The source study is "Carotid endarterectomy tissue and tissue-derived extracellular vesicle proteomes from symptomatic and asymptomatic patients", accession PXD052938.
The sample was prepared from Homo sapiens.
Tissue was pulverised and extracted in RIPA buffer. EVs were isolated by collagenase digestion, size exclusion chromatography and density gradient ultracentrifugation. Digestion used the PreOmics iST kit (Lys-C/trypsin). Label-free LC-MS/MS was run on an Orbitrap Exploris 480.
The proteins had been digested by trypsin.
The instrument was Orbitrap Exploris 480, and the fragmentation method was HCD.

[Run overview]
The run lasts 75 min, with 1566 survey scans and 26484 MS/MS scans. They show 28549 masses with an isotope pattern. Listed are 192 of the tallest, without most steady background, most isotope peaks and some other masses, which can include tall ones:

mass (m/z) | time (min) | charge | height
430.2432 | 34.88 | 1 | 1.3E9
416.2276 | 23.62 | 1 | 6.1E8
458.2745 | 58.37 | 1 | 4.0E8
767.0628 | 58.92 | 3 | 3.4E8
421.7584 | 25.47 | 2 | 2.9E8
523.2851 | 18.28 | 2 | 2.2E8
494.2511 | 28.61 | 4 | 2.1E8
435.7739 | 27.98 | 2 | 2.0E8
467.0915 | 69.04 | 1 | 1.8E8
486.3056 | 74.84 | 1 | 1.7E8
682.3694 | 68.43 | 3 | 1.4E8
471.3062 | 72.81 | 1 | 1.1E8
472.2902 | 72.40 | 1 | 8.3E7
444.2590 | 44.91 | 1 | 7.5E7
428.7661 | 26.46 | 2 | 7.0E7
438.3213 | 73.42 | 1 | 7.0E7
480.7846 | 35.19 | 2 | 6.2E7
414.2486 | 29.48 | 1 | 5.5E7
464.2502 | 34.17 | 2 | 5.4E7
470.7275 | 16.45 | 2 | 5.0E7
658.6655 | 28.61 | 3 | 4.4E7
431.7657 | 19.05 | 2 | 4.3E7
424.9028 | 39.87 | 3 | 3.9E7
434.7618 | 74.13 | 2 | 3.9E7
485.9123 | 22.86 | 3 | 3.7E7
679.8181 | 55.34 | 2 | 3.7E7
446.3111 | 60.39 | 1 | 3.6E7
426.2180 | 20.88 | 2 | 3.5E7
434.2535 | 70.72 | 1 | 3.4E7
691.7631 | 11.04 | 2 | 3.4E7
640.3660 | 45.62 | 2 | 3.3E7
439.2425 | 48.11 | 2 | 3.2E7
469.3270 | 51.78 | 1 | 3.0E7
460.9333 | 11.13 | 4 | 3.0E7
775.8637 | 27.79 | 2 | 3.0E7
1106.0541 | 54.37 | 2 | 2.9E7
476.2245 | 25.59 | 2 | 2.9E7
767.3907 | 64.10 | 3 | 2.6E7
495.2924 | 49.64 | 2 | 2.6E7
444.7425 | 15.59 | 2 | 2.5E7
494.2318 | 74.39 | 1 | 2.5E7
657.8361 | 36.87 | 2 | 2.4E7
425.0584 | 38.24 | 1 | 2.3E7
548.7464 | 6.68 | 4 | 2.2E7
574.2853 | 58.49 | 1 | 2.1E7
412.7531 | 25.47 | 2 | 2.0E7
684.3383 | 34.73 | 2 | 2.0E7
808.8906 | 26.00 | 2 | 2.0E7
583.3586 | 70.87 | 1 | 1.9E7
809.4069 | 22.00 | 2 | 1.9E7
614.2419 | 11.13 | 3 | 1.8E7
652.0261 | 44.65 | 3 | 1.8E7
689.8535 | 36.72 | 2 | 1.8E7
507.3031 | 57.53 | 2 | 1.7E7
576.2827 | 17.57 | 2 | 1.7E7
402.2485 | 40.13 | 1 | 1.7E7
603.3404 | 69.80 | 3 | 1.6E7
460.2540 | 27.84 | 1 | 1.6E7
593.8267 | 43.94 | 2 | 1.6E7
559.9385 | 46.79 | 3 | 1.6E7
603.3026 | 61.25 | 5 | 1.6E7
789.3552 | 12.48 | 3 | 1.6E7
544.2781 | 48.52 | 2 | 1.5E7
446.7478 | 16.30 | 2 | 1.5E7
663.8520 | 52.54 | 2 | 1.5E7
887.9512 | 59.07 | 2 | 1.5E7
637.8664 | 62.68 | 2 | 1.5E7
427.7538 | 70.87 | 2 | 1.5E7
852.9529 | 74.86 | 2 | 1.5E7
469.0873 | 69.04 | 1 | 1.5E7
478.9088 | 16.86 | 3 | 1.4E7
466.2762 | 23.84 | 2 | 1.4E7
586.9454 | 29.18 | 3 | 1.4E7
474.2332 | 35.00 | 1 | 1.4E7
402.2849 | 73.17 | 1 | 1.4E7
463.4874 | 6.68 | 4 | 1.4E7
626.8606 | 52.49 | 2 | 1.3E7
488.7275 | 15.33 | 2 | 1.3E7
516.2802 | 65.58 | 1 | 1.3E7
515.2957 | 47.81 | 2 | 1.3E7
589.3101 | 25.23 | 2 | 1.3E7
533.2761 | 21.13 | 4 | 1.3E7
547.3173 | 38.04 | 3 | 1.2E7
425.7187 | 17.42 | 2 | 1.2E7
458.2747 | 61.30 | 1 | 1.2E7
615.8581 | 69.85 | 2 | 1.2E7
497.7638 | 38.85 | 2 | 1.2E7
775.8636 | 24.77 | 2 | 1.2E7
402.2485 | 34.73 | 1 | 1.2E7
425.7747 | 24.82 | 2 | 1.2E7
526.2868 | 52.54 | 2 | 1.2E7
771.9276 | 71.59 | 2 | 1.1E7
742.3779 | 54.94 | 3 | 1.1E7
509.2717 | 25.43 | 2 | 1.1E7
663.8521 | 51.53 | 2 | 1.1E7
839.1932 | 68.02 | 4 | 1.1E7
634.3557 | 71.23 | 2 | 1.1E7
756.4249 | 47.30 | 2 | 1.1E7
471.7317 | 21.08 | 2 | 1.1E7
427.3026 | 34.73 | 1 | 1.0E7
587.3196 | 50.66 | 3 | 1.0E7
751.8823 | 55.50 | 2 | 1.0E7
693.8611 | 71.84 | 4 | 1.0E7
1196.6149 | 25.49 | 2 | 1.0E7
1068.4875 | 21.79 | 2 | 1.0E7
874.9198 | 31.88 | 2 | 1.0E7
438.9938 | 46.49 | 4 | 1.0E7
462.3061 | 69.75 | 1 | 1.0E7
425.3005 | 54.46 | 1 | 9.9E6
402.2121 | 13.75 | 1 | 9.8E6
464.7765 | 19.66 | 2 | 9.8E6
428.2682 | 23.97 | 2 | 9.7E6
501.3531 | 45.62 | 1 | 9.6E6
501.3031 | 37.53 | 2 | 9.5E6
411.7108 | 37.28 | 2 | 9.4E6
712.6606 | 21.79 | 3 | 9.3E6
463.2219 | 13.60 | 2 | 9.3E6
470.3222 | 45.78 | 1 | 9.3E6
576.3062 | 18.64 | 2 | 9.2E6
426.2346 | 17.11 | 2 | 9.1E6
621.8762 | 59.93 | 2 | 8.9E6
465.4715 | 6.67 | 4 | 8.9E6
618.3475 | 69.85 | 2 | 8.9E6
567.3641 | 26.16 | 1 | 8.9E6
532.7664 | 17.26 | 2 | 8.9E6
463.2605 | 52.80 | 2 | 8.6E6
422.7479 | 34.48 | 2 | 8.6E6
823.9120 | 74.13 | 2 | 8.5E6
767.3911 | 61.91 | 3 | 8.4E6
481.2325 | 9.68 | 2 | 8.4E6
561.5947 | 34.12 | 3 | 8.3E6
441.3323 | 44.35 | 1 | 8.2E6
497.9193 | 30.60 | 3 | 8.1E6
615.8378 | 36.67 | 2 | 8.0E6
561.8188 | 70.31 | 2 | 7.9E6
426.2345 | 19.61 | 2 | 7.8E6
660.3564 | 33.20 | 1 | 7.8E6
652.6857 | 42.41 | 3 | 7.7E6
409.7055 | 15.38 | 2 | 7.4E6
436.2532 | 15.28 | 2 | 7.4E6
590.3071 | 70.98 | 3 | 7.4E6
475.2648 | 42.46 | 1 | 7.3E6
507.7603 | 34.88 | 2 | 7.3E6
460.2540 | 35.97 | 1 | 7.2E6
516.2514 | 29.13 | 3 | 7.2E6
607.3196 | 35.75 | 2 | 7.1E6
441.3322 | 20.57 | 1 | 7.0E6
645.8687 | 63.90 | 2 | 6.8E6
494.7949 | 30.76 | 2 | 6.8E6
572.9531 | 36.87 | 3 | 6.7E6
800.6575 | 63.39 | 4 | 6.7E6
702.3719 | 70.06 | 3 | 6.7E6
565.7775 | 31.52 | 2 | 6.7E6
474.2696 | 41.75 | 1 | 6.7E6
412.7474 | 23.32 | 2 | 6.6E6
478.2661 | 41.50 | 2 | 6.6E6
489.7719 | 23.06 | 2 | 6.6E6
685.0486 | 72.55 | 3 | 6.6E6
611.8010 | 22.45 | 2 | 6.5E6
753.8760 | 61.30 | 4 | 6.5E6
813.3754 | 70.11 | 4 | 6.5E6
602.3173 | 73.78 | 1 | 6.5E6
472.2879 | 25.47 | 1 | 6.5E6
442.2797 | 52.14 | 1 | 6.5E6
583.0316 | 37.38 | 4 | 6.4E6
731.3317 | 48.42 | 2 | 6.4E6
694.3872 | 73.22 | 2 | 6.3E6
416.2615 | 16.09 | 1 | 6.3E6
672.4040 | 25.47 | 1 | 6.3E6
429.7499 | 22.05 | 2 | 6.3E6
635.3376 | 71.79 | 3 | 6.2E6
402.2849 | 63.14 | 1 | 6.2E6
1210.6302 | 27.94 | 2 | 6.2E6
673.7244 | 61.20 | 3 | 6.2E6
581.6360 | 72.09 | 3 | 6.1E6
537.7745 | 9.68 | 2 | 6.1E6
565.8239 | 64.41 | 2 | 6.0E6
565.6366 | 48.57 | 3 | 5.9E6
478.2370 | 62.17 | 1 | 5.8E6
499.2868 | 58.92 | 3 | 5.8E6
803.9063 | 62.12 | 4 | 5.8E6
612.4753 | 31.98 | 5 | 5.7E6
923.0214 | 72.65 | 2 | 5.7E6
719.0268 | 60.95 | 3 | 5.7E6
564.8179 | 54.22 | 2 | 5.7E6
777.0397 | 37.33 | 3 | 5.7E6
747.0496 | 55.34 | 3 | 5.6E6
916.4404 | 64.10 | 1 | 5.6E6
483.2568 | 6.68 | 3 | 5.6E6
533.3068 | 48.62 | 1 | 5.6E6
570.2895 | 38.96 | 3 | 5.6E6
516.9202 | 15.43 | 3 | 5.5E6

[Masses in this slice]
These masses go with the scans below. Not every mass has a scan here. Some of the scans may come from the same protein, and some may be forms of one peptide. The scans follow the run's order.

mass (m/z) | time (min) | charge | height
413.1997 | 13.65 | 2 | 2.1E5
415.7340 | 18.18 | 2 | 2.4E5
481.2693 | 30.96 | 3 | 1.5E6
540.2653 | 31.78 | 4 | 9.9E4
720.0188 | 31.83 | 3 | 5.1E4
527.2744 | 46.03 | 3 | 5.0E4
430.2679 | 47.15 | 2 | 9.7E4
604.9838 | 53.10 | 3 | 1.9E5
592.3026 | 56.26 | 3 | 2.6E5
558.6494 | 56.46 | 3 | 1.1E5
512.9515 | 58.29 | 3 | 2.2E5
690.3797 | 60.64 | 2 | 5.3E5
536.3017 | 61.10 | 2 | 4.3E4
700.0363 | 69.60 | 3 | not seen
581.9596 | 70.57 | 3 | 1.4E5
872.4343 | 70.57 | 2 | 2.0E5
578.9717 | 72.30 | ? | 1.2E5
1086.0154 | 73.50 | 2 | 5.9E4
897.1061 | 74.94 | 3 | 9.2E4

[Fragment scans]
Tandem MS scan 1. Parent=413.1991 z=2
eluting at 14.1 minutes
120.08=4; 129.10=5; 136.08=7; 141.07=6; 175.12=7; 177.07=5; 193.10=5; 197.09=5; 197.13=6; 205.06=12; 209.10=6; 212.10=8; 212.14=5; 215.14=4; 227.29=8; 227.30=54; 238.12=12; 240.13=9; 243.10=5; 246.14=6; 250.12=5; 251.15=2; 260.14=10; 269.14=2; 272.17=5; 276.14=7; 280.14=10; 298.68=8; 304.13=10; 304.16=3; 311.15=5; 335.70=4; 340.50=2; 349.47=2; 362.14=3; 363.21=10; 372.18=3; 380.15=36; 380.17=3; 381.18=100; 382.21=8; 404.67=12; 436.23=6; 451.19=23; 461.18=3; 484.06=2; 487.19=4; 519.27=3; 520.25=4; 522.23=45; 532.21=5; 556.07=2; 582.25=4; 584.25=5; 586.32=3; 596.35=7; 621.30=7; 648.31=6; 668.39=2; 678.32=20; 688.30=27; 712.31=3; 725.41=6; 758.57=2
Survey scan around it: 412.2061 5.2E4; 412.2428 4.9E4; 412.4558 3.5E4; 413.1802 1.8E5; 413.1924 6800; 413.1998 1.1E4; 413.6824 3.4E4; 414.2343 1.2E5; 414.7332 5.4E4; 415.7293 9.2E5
Matches: no peptide assigned

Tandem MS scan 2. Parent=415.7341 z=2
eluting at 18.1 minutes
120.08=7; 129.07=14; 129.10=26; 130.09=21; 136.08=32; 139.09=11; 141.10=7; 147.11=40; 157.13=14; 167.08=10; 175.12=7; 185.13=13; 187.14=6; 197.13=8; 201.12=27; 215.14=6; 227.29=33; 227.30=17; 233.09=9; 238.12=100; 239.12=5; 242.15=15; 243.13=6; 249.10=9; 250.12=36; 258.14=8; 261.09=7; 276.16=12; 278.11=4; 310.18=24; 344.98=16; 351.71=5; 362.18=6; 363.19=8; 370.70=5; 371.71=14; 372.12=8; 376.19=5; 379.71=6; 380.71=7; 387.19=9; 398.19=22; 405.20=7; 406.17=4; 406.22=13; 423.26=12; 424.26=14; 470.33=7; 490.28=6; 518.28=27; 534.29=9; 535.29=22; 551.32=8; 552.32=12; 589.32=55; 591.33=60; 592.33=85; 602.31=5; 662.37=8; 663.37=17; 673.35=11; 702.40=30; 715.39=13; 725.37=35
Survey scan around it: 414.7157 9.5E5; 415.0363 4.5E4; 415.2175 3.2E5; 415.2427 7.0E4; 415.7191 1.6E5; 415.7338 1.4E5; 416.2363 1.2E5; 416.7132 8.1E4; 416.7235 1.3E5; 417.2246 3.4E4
Matches:
1. GALALEEK - highly likely, 95%
Protein: Myosin-9 (MYH9, P35579)
Annotated peaks:
- 129.07: b2
- 129.10: y1-18
- 130.09: y1-17
- 147.11: y1
- 242.15: b3
- 258.14: y2-18
- 276.16: y2
- 351.71: y6^2
- 387.19: y3-18
- 405.20: y3
- 518.28: y4
- 589.32: y5
- 702.40: y6

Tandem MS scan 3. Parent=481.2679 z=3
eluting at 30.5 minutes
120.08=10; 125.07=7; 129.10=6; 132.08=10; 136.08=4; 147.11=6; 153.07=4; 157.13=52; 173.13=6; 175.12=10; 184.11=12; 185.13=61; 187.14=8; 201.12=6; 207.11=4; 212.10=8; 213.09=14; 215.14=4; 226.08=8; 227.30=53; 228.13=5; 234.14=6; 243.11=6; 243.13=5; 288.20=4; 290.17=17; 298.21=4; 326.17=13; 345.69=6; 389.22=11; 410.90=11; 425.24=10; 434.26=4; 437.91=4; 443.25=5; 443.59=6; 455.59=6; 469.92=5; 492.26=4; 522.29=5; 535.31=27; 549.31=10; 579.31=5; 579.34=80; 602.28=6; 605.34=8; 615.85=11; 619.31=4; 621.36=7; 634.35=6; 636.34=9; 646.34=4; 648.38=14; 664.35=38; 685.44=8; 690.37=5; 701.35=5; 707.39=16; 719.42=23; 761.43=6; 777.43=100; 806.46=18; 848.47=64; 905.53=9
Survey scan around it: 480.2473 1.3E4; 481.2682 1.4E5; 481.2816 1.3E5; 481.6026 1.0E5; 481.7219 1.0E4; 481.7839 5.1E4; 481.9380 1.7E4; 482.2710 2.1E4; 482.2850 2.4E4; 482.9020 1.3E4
Matches:
1. NPPDIVVQPGHIR - almost certain, 99%
Protein: Myelin protein zero-like protein 1 (MPZL1, O95297)
Annotated peaks:
- 175.12: y1
- 184.11: a2
- 212.10: b2
- 288.20: y2
- 290.17: y5^2
- 326.17: int PDI
- 345.69: y6-17^2
- 410.90: y11^3
- 425.24: int PDIV
- 443.25: y12^3
- 443.59: y12^3 M+1
- 522.29: int PPDIV
- 579.34: y5
- 615.85: y11^2
- 619.31: b6-17
- 621.36: int PPDIVV
- 636.34: b6
- 690.37: y6-17
- 707.39: y6
- 806.46: y7
- 905.53: y8

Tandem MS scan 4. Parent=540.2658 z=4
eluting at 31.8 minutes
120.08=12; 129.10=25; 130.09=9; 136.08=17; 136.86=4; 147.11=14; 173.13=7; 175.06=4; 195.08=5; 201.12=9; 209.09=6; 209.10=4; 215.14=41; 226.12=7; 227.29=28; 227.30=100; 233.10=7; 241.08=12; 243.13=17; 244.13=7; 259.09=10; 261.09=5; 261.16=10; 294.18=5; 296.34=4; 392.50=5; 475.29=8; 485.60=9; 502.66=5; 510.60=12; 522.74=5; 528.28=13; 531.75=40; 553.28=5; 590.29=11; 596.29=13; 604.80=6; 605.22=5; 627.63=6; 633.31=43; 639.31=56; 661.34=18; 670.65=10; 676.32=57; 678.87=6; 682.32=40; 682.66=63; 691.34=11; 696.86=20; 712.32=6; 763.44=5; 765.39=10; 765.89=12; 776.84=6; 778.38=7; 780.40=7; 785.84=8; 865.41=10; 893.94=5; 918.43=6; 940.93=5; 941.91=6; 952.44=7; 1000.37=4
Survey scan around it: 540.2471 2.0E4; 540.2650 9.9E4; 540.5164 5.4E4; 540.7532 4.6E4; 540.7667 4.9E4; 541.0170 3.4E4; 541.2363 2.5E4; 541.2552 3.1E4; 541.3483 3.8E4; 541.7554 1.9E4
Matches:
1. LEEEQHALFARDEDLTNK - almost certain, 99%
Protein: Isoform 4 of Inhibitor of nuclear factor kappa-B kinase-interacting protein (IKBIP, Q70UQ0-4)
Annotated peaks:
- 120.08: imm F
- 129.10: y1-18
- 130.09: y1-17
- 147.11: y1
- 215.14: a2
- 243.13: b2
- 244.13: y2-17
- 261.16: y2
- 475.29: y4
- 510.60: y13^3
- 553.28: y14^3
- 596.29: y15^3
- 604.80: y10^2
- 633.31: b16^3
- 639.31: y16^3
- 661.34: y11^2
- 682.32: y17^3
- 682.66: y17^3 M+1
- 696.86: y12^2
- 765.39: y13^2
- 765.89: y13^2 M+1
- 893.94: y15^2
- 940.93: b16-17^2

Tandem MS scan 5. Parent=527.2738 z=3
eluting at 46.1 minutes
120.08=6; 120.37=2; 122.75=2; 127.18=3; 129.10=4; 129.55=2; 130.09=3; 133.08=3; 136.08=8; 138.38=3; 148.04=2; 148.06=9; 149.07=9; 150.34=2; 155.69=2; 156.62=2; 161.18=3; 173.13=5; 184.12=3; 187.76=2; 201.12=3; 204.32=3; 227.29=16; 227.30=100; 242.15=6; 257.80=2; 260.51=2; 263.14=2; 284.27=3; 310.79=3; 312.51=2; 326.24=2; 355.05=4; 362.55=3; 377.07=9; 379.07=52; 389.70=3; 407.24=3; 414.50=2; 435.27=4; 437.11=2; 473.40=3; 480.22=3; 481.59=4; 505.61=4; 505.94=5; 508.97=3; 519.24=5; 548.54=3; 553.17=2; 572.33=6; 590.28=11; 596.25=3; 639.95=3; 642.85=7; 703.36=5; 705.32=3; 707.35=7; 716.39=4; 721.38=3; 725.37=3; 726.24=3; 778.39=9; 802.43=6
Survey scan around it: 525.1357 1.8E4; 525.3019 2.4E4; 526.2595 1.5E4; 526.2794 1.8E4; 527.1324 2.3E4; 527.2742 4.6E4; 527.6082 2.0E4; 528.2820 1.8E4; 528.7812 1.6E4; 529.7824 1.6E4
Matches:
1. NDHINLAVLADAEGK - highly likely, 90%
Protein: Uncharacterized protein KIAA2013 (KIAA2013, Q8IYS2)
Annotated peaks:
- 129.10: y1-18
- 130.09: y1-17
- 389.70: b7^2
- 480.22: b4
- 519.24: y5
- 590.28: y6
- 703.36: y7
- 707.35: b6
- 778.39: b7
- 802.43: y8

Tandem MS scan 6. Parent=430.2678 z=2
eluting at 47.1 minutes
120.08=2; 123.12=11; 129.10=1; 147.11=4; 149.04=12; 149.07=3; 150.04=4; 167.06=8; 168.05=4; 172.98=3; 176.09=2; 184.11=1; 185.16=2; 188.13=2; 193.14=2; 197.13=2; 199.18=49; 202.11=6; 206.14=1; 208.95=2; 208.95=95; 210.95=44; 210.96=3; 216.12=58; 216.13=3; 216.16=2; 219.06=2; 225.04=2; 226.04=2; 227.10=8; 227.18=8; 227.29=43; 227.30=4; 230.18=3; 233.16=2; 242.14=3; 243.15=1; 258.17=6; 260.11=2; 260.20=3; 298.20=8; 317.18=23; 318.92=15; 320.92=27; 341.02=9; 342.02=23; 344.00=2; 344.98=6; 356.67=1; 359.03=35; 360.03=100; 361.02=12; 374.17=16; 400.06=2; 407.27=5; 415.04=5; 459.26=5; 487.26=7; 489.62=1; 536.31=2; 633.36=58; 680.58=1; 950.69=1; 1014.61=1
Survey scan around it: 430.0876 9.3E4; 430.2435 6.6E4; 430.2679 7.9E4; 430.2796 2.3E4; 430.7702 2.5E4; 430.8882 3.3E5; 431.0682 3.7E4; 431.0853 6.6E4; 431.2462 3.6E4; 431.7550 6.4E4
Matches:
1. LIPEFIK - highly likely, 95%
Protein: Raftlin (RFTN1, Q14699)
Annotated peaks:
- 120.08: imm F
- 129.10: y1-18
- 147.11: y1
- 199.18: a2
- 227.18: b2
- 260.20: y2
- 317.18: y5^2
- 407.27: y3
- 536.31: y4
- 633.36: y5

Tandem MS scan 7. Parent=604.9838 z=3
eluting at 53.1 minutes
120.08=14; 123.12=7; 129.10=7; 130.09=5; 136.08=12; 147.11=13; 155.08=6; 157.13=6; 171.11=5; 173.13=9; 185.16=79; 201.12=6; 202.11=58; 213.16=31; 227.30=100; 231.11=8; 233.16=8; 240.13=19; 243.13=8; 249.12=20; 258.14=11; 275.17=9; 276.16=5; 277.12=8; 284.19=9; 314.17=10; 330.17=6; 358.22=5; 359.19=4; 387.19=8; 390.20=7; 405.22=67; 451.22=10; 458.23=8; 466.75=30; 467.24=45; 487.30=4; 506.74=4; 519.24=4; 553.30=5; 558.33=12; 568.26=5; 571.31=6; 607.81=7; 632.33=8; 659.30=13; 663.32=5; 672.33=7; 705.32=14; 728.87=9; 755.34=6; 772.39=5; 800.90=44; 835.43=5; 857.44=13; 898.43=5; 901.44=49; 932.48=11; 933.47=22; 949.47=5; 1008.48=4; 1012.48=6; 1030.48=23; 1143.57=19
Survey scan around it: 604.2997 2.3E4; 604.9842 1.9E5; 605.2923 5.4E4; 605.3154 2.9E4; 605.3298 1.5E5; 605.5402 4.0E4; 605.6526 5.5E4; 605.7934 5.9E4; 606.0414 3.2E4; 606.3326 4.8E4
Matches:
1. VLGSLEALEPVHYEEK - almost certain, 99%
Protein: Amine oxidase [flavin-containing] B (MAOB, P27338)
Annotated peaks:
- 129.10: y1-18
- 130.09: y1-17
- 136.08: imm Y
- 147.11: y1
- 185.16: a2
- 213.16: b2
- 258.14: y2-18
- 276.16: y2
- 314.17: int LEA
- 330.17: int SLE
- 387.19: y3-18
- 451.22: y7^2
- 506.74: y8-18^2
- 568.26: y4
- 607.81: y10^2
- 663.32: y11-18^2
- 672.33: y11^2
- 705.32: y5
- 728.87: y12^2
- 755.34: int PVHYEE
- 772.39: y13^2
- 800.90: y14^2
- 857.44: y15^2
- 901.44: y7
- 1012.48: y8-18
- 1030.48: y8
- 1143.57: y9

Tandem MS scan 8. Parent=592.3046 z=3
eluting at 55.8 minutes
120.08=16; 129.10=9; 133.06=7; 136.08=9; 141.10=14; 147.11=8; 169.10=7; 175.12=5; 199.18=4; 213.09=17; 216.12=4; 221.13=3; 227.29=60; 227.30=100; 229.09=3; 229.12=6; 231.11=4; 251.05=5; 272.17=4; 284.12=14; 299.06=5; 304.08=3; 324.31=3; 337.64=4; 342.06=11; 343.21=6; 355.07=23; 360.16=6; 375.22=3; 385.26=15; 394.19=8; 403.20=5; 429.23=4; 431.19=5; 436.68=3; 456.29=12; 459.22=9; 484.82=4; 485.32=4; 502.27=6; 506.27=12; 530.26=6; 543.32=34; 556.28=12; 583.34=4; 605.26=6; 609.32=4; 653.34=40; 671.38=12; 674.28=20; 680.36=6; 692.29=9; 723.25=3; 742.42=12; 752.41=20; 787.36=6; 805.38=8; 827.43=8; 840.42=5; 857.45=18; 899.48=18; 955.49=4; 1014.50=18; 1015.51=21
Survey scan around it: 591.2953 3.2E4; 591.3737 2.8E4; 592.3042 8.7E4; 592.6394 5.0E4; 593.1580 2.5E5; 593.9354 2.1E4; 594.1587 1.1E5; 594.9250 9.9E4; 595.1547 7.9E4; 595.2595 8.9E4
Matches:
1. M[Oxidation]AASDISLLDAQSAPLR - almost certain, 99%
Protein: Beta-lactoglobulin (LGB, P02754, Bos taurus), a common contaminant
Annotated peaks:
- 175.12: y1
- 385.26: y3
- 429.23: int DISL
- 456.29: y4
- 543.32: y5
- 605.26: b6
- 671.38: y6
- 674.28: b7-18
- 692.29: b7
- 742.42: y7
- 787.36: b8-18
- 805.38: b8
- 840.42: y8-17
- 857.45: y8

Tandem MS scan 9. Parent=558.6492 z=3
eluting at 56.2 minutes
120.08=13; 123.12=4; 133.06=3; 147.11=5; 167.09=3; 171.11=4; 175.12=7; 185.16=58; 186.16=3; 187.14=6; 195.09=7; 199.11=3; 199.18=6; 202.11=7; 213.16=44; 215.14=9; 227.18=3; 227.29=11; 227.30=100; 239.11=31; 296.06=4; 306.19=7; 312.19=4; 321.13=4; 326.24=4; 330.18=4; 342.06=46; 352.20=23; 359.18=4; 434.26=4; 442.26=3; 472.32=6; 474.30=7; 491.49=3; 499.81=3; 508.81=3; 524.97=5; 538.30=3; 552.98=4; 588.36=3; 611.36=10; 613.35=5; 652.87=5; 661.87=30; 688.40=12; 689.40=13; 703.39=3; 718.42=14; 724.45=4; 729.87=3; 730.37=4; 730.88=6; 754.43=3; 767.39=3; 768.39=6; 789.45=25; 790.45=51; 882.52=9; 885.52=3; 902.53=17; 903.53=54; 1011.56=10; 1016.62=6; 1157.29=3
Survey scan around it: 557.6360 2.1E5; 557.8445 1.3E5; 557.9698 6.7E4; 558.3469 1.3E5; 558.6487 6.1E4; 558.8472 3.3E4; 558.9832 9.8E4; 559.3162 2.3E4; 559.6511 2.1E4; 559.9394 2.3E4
Matches:
1. THLPTIESAIHSVLR - almost certain, 99%
Protein: Isoform 4 of Inhibitor of nuclear factor kappa-B kinase-interacting protein (IKBIP, Q70UQ0-4)
Annotated peaks:
- 175.12: y1
- 239.11: b2
- 306.19: y5^2
- 312.19: int LPT
- 352.20: b3
- 474.30: y4
- 524.97: y14^3
- 611.36: y5
- 613.35: y11^2
- 652.87: y12-18^2
- 661.87: y12^2
- 718.42: y13^2
- 724.45: y6
- 882.52: y8
- 1011.56: y9
Looks chimeric with: VLITTDLLAR [z=2] - b2 213.16, b3 326.24, y4 472.32, y6 688.40, y7 789.45, y8 902.53

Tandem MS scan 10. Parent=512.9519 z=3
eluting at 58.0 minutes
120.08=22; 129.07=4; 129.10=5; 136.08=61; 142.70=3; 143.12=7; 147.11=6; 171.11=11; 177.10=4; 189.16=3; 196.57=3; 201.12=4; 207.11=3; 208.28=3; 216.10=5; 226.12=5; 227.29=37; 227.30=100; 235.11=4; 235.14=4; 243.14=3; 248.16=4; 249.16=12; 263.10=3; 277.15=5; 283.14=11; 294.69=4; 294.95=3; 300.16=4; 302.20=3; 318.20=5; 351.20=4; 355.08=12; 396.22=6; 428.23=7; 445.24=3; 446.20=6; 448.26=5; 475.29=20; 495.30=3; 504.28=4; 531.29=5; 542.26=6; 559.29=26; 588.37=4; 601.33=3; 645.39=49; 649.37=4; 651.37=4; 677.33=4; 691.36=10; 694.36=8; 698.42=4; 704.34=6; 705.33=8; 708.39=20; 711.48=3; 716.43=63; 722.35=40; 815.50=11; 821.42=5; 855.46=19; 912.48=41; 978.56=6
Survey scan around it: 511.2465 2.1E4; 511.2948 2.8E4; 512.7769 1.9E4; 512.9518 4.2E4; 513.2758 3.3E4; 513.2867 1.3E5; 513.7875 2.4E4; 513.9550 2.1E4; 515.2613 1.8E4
Matches:
1. YLGPQYVAGITNLK - almost certain, 99%
Protein: Lactotransferrin (LTF, P02788)
Annotated peaks:
- 129.07: int AG
- 129.10: y1-18
- 136.08: imm Y
- 143.12: int LG-28
- 147.11: y1
- 171.11: int LG
- 216.10: int TN
- 226.12: int PQ
- 249.16: a2
- 277.15: b2
- 283.14: int GPQ
- 294.69: y5^2
- 446.20: int GPQY
- 475.29: y4
- 531.29: a5
- 542.26: b5-17
- 559.29: b5
- 588.37: y5
- 645.39: y6
- 694.36: a6
- 698.42: y7-18
- 704.34: b6-18
- 705.33: b6-17
- 716.43: y7
- 722.35: b6
- 815.50: y8
- 821.42: b7
- 978.56: y9

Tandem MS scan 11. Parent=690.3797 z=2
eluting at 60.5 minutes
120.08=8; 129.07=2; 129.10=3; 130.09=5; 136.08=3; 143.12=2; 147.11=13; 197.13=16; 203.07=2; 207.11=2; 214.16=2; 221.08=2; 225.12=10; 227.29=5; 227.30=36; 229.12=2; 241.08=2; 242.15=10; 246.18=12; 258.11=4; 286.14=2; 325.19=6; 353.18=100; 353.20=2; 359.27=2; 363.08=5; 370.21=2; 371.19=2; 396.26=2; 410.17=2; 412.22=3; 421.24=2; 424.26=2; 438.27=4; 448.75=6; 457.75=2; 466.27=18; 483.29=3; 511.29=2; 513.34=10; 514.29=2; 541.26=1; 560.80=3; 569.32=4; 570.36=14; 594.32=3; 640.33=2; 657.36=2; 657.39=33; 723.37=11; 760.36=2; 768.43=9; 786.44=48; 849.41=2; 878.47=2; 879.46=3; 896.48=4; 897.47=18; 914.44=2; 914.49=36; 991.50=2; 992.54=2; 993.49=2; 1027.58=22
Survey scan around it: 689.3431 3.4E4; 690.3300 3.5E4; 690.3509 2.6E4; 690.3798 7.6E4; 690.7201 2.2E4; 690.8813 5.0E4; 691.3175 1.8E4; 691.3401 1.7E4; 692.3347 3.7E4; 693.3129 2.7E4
Matches:
1. [Gln->pyro-Glu]-QLQLSEVPVLDR - highly likely, 85%
2. something else - less likely, 15%
Protein: Left-right determination factor 2 (LEFTY2, O00292)
Annotated peaks:
- 197.13: a2
- 207.11: b2-18
- 214.16: int LQ-28
- 225.12: b2
- 229.12: int EV
- 242.15: int LQ
- 325.19: a3
- 353.18: b3
- 438.27: a4
- 448.75: y8-18^2
- 457.75: y8^2
- 466.27: b4
- 514.29: y9^2
- 569.32: y10-18^2
- 896.48: y8-18
- 897.47: y8-17
- 914.49: y8
- 1027.58: y9

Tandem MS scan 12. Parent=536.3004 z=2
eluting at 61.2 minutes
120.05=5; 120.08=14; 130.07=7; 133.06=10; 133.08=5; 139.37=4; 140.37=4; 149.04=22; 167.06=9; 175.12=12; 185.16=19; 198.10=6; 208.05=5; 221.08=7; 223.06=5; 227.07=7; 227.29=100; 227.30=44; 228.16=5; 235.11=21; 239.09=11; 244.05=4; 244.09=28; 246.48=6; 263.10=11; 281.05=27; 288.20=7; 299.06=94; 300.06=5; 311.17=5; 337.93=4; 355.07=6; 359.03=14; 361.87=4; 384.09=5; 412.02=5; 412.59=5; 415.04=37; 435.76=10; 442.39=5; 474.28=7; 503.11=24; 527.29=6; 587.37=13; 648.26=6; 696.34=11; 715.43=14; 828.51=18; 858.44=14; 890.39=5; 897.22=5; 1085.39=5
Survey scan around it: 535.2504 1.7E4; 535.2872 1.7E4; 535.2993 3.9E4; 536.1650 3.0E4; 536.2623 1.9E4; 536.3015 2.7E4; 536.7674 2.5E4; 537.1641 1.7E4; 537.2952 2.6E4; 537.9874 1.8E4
Matches:
1. DQLQLWIR - almost certain, 99%
Protein: Torsin-1A (TOR1A, O14656)
Annotated peaks:
- 175.12: y1
- 227.07: b2-17
- 244.09: b2
- 288.20: y2
- 474.28: y3
- 587.37: y4
- 715.43: y5
- 828.51: y6

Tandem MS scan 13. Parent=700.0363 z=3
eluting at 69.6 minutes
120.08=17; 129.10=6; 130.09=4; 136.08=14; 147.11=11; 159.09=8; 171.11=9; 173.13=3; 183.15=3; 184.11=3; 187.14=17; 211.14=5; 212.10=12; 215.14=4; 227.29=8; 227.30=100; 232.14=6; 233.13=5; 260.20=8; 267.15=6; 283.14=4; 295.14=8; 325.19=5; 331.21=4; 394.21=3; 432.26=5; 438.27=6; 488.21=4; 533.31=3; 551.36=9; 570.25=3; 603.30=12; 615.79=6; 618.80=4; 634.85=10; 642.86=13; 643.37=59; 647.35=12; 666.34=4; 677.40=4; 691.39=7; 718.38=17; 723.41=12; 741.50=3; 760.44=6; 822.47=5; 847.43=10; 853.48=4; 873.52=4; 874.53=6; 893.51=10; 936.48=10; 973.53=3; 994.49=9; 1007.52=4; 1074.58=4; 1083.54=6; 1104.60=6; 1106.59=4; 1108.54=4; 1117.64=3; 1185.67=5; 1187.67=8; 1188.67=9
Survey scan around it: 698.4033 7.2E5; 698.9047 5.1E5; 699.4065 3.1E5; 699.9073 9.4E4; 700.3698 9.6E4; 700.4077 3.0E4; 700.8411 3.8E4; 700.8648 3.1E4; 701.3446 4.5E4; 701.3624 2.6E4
Matches:
1. PGGLLLGDVAPNFEANTTVGR - almost certain, 99%
Protein: Peroxiredoxin-6 (PRDX6, P30041)
Annotated peaks:
- 120.08: imm F
- 184.11: a3
- 212.10: b3
- 232.14: y2
- 283.14: int APN
- 325.19: b4
- 331.21: y3
- 432.26: y4
- 438.27: b5
- 488.21: int PNFE
- 533.31: y5
- 551.36: b6
- 603.30: y11^2
- 647.35: y6
- 718.38: y7
- 723.41: b8
- 822.47: b9
- 847.43: y8
- 893.51: b10
- 994.49: y9
- 1104.60: b12
- 1108.54: y10

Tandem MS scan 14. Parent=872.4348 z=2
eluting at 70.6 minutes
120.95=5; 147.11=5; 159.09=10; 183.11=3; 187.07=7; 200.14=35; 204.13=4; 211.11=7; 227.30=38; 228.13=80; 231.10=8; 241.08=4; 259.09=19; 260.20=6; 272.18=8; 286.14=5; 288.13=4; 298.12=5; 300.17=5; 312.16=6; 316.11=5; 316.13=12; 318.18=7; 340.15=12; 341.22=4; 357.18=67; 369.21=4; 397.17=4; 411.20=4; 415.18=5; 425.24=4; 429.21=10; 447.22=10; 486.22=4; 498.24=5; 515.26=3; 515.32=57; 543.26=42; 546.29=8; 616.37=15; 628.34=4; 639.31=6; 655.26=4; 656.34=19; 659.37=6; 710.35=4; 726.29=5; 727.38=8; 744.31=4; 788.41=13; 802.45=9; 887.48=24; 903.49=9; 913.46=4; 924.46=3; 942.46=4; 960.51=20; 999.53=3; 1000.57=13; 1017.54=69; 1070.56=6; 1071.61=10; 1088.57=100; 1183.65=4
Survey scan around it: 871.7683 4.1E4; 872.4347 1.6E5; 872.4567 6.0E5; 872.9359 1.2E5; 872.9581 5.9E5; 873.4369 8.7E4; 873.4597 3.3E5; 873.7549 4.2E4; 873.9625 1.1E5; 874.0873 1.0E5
Matches:
1. EEVGEEAIVELVENGK - almost certain, 99%
Protein: Myosin-9 (MYH9, P35579)
Annotated peaks:
- 147.11: y1
- 204.13: y2
- 231.10: a2
- 241.08: b2-18
- 259.09: b2
- 286.14: int EVG
- 316.11: int GEE
- 318.18: y3
- 340.15: b3-18
- 397.17: b4-18
- 415.18: b4
- 429.21: y4-18
- 447.22: y4
- 546.29: y5
- 655.26: b6-18
- 656.34: y12-18^2
- 659.37: y6
- 726.29: b7-18
- 744.31: b7
- 788.41: y7
- 887.48: y8
- 1000.57: y9
- 1071.61: y10
Looks chimeric with: NLEWIAGGTWTPSALK [z=2] - b2 228.13, y2 260.20, b3 357.18, y5 515.32, b4 543.26, y6 616.37, b6 727.38, y7 802.45, y8 903.49, b9 942.46, y9 960.51, y10 1017.54, y11 1088.57

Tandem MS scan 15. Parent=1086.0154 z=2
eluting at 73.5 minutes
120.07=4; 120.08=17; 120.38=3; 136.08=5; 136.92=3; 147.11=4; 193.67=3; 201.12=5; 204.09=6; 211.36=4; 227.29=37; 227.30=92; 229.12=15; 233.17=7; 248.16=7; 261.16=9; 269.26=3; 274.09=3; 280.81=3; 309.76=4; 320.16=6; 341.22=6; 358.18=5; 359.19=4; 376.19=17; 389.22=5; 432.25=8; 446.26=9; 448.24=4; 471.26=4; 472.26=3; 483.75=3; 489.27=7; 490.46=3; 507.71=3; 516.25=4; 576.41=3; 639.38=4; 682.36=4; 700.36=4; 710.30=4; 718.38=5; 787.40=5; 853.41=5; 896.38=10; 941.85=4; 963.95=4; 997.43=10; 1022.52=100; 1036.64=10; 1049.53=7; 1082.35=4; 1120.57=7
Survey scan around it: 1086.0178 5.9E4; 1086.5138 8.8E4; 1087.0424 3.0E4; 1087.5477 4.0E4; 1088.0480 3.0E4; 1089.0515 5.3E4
Matches:
1. EVFIQTLDDLTWM[Oxidation]DAETK - almost certain, 99%
Protein: Neprilysin (MME, P08473)
Annotated peaks:
- 120.08: imm F
- 147.11: y1
- 201.12: a2
- 229.12: b2
- 248.16: y2
- 358.18: b3-18
- 359.19: y3-18
- 376.19: b3
- 389.22: int FIQ
- 448.24: y4
- 471.26: b4-18
- 489.27: b4
- 516.25: int DLTW
- 700.36: b6-18
- 710.30: y6
- 718.38: b6
- 896.38: y7
- 997.43: y8

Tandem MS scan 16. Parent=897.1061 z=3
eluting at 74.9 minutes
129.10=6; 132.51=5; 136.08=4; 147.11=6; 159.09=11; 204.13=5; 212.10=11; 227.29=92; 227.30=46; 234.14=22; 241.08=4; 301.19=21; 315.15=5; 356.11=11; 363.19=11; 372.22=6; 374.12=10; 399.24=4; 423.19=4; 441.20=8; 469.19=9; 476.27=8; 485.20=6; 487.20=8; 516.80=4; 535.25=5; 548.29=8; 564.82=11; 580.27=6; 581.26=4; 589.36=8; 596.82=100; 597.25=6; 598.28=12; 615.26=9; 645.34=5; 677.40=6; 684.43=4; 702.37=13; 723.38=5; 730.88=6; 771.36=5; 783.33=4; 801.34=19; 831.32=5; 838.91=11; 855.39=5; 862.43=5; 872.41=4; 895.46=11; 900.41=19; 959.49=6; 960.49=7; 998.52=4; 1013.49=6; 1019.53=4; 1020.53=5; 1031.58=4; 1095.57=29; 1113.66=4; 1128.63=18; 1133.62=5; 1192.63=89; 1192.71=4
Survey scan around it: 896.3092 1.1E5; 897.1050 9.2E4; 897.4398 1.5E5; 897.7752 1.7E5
Matches:
1. EEDLQWVLTDGPNPPYM[Oxidation]VLLESK - almost certain, 99%
Protein: Nicastrin (NCSTN, Q92542)
Annotated peaks:
- 129.10: y1-18
- 136.08: imm Y
- 147.11: y1
- 159.09: imm W
- 212.10: int PN
- 234.14: y2
- 241.08: b2-18
- 315.15: int QW
- 356.11: b3-18
- 363.19: y3
- 374.12: b3
- 399.24: int WVL
- 469.19: b4-18
- 476.27: y4
- 487.20: b4
- 548.29: y9^2
- 564.82: y10-64^2
- 589.36: y5
- 596.82: y10^2
- 597.25: b5-18
- 615.26: b5
- 702.37: y12^2
- 730.88: y13^2
- 783.33: b6-18
- 801.34: b6
- 838.91: y15^2
- 872.41: a7
- 895.46: y16^2
- 900.41: b7
- 998.52: y8
- 1013.49: b8
- 1031.58: y9-64
- 1095.57: y9
- 1128.63: y10-64
- 1192.63: y10

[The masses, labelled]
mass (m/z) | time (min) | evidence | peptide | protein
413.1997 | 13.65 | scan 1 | unlabelled | -
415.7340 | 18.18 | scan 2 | GALALEEK | MYH9
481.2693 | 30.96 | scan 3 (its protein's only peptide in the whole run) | NPPDIVVQPGHIR | MPZL1 (rests on one peptide)
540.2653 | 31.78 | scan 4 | LEEEQHALFARDEDLTNK | IKBIP
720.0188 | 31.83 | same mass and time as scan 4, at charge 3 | LEEEQHALFARDEDLTNK | IKBIP
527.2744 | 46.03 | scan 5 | NDHINLAVLADAEGK | KIAA2013
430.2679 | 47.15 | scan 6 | LIPEFIK | RFTN1
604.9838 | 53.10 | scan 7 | VLGSLEALEPVHYEEK | MAOB
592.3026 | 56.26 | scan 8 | M[Oxidation]AASDISLLDAQSAPLR | LGB of Bos taurus, a contaminant
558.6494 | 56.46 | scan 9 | THLPTIESAIHSVLR | IKBIP
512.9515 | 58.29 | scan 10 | YLGPQYVAGITNLK | LTF
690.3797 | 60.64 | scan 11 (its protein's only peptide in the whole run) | [Gln->pyro-Glu]-QLQLSEVPVLDR | LEFTY2 (rests on one peptide)
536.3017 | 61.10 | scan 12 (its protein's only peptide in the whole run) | DQLQLWIR | TOR1A (rests on one peptide)
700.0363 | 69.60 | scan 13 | PGGLLLGDVAPNFEANTTVGR | PRDX6
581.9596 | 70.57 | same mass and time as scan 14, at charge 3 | EEVGEEAIVELVENGK | MYH9
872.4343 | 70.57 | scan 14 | EEVGEEAIVELVENGK | MYH9
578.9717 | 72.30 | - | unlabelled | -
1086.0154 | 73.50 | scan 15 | EVFIQTLDDLTWM[Oxidation]DAETK | MME
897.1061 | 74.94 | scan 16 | EEDLQWVLTDGPNPPYM[Oxidation]VLLESK | NCSTN

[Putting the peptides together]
- Scans 2 and 14: 2 peptides of Myosin-9 (MYH9, P35579). These scans cover residues 48-63 and 1717-1724 of its 1960 residues.
- Scans 4 and 9: 2 peptides of Isoform 4 of Inhibitor of nuclear factor kappa-B kinase-interacting protein (IKBIP, Q70UQ0-4). These scans cover residues 241-258 and 271-285 of its 377 residues.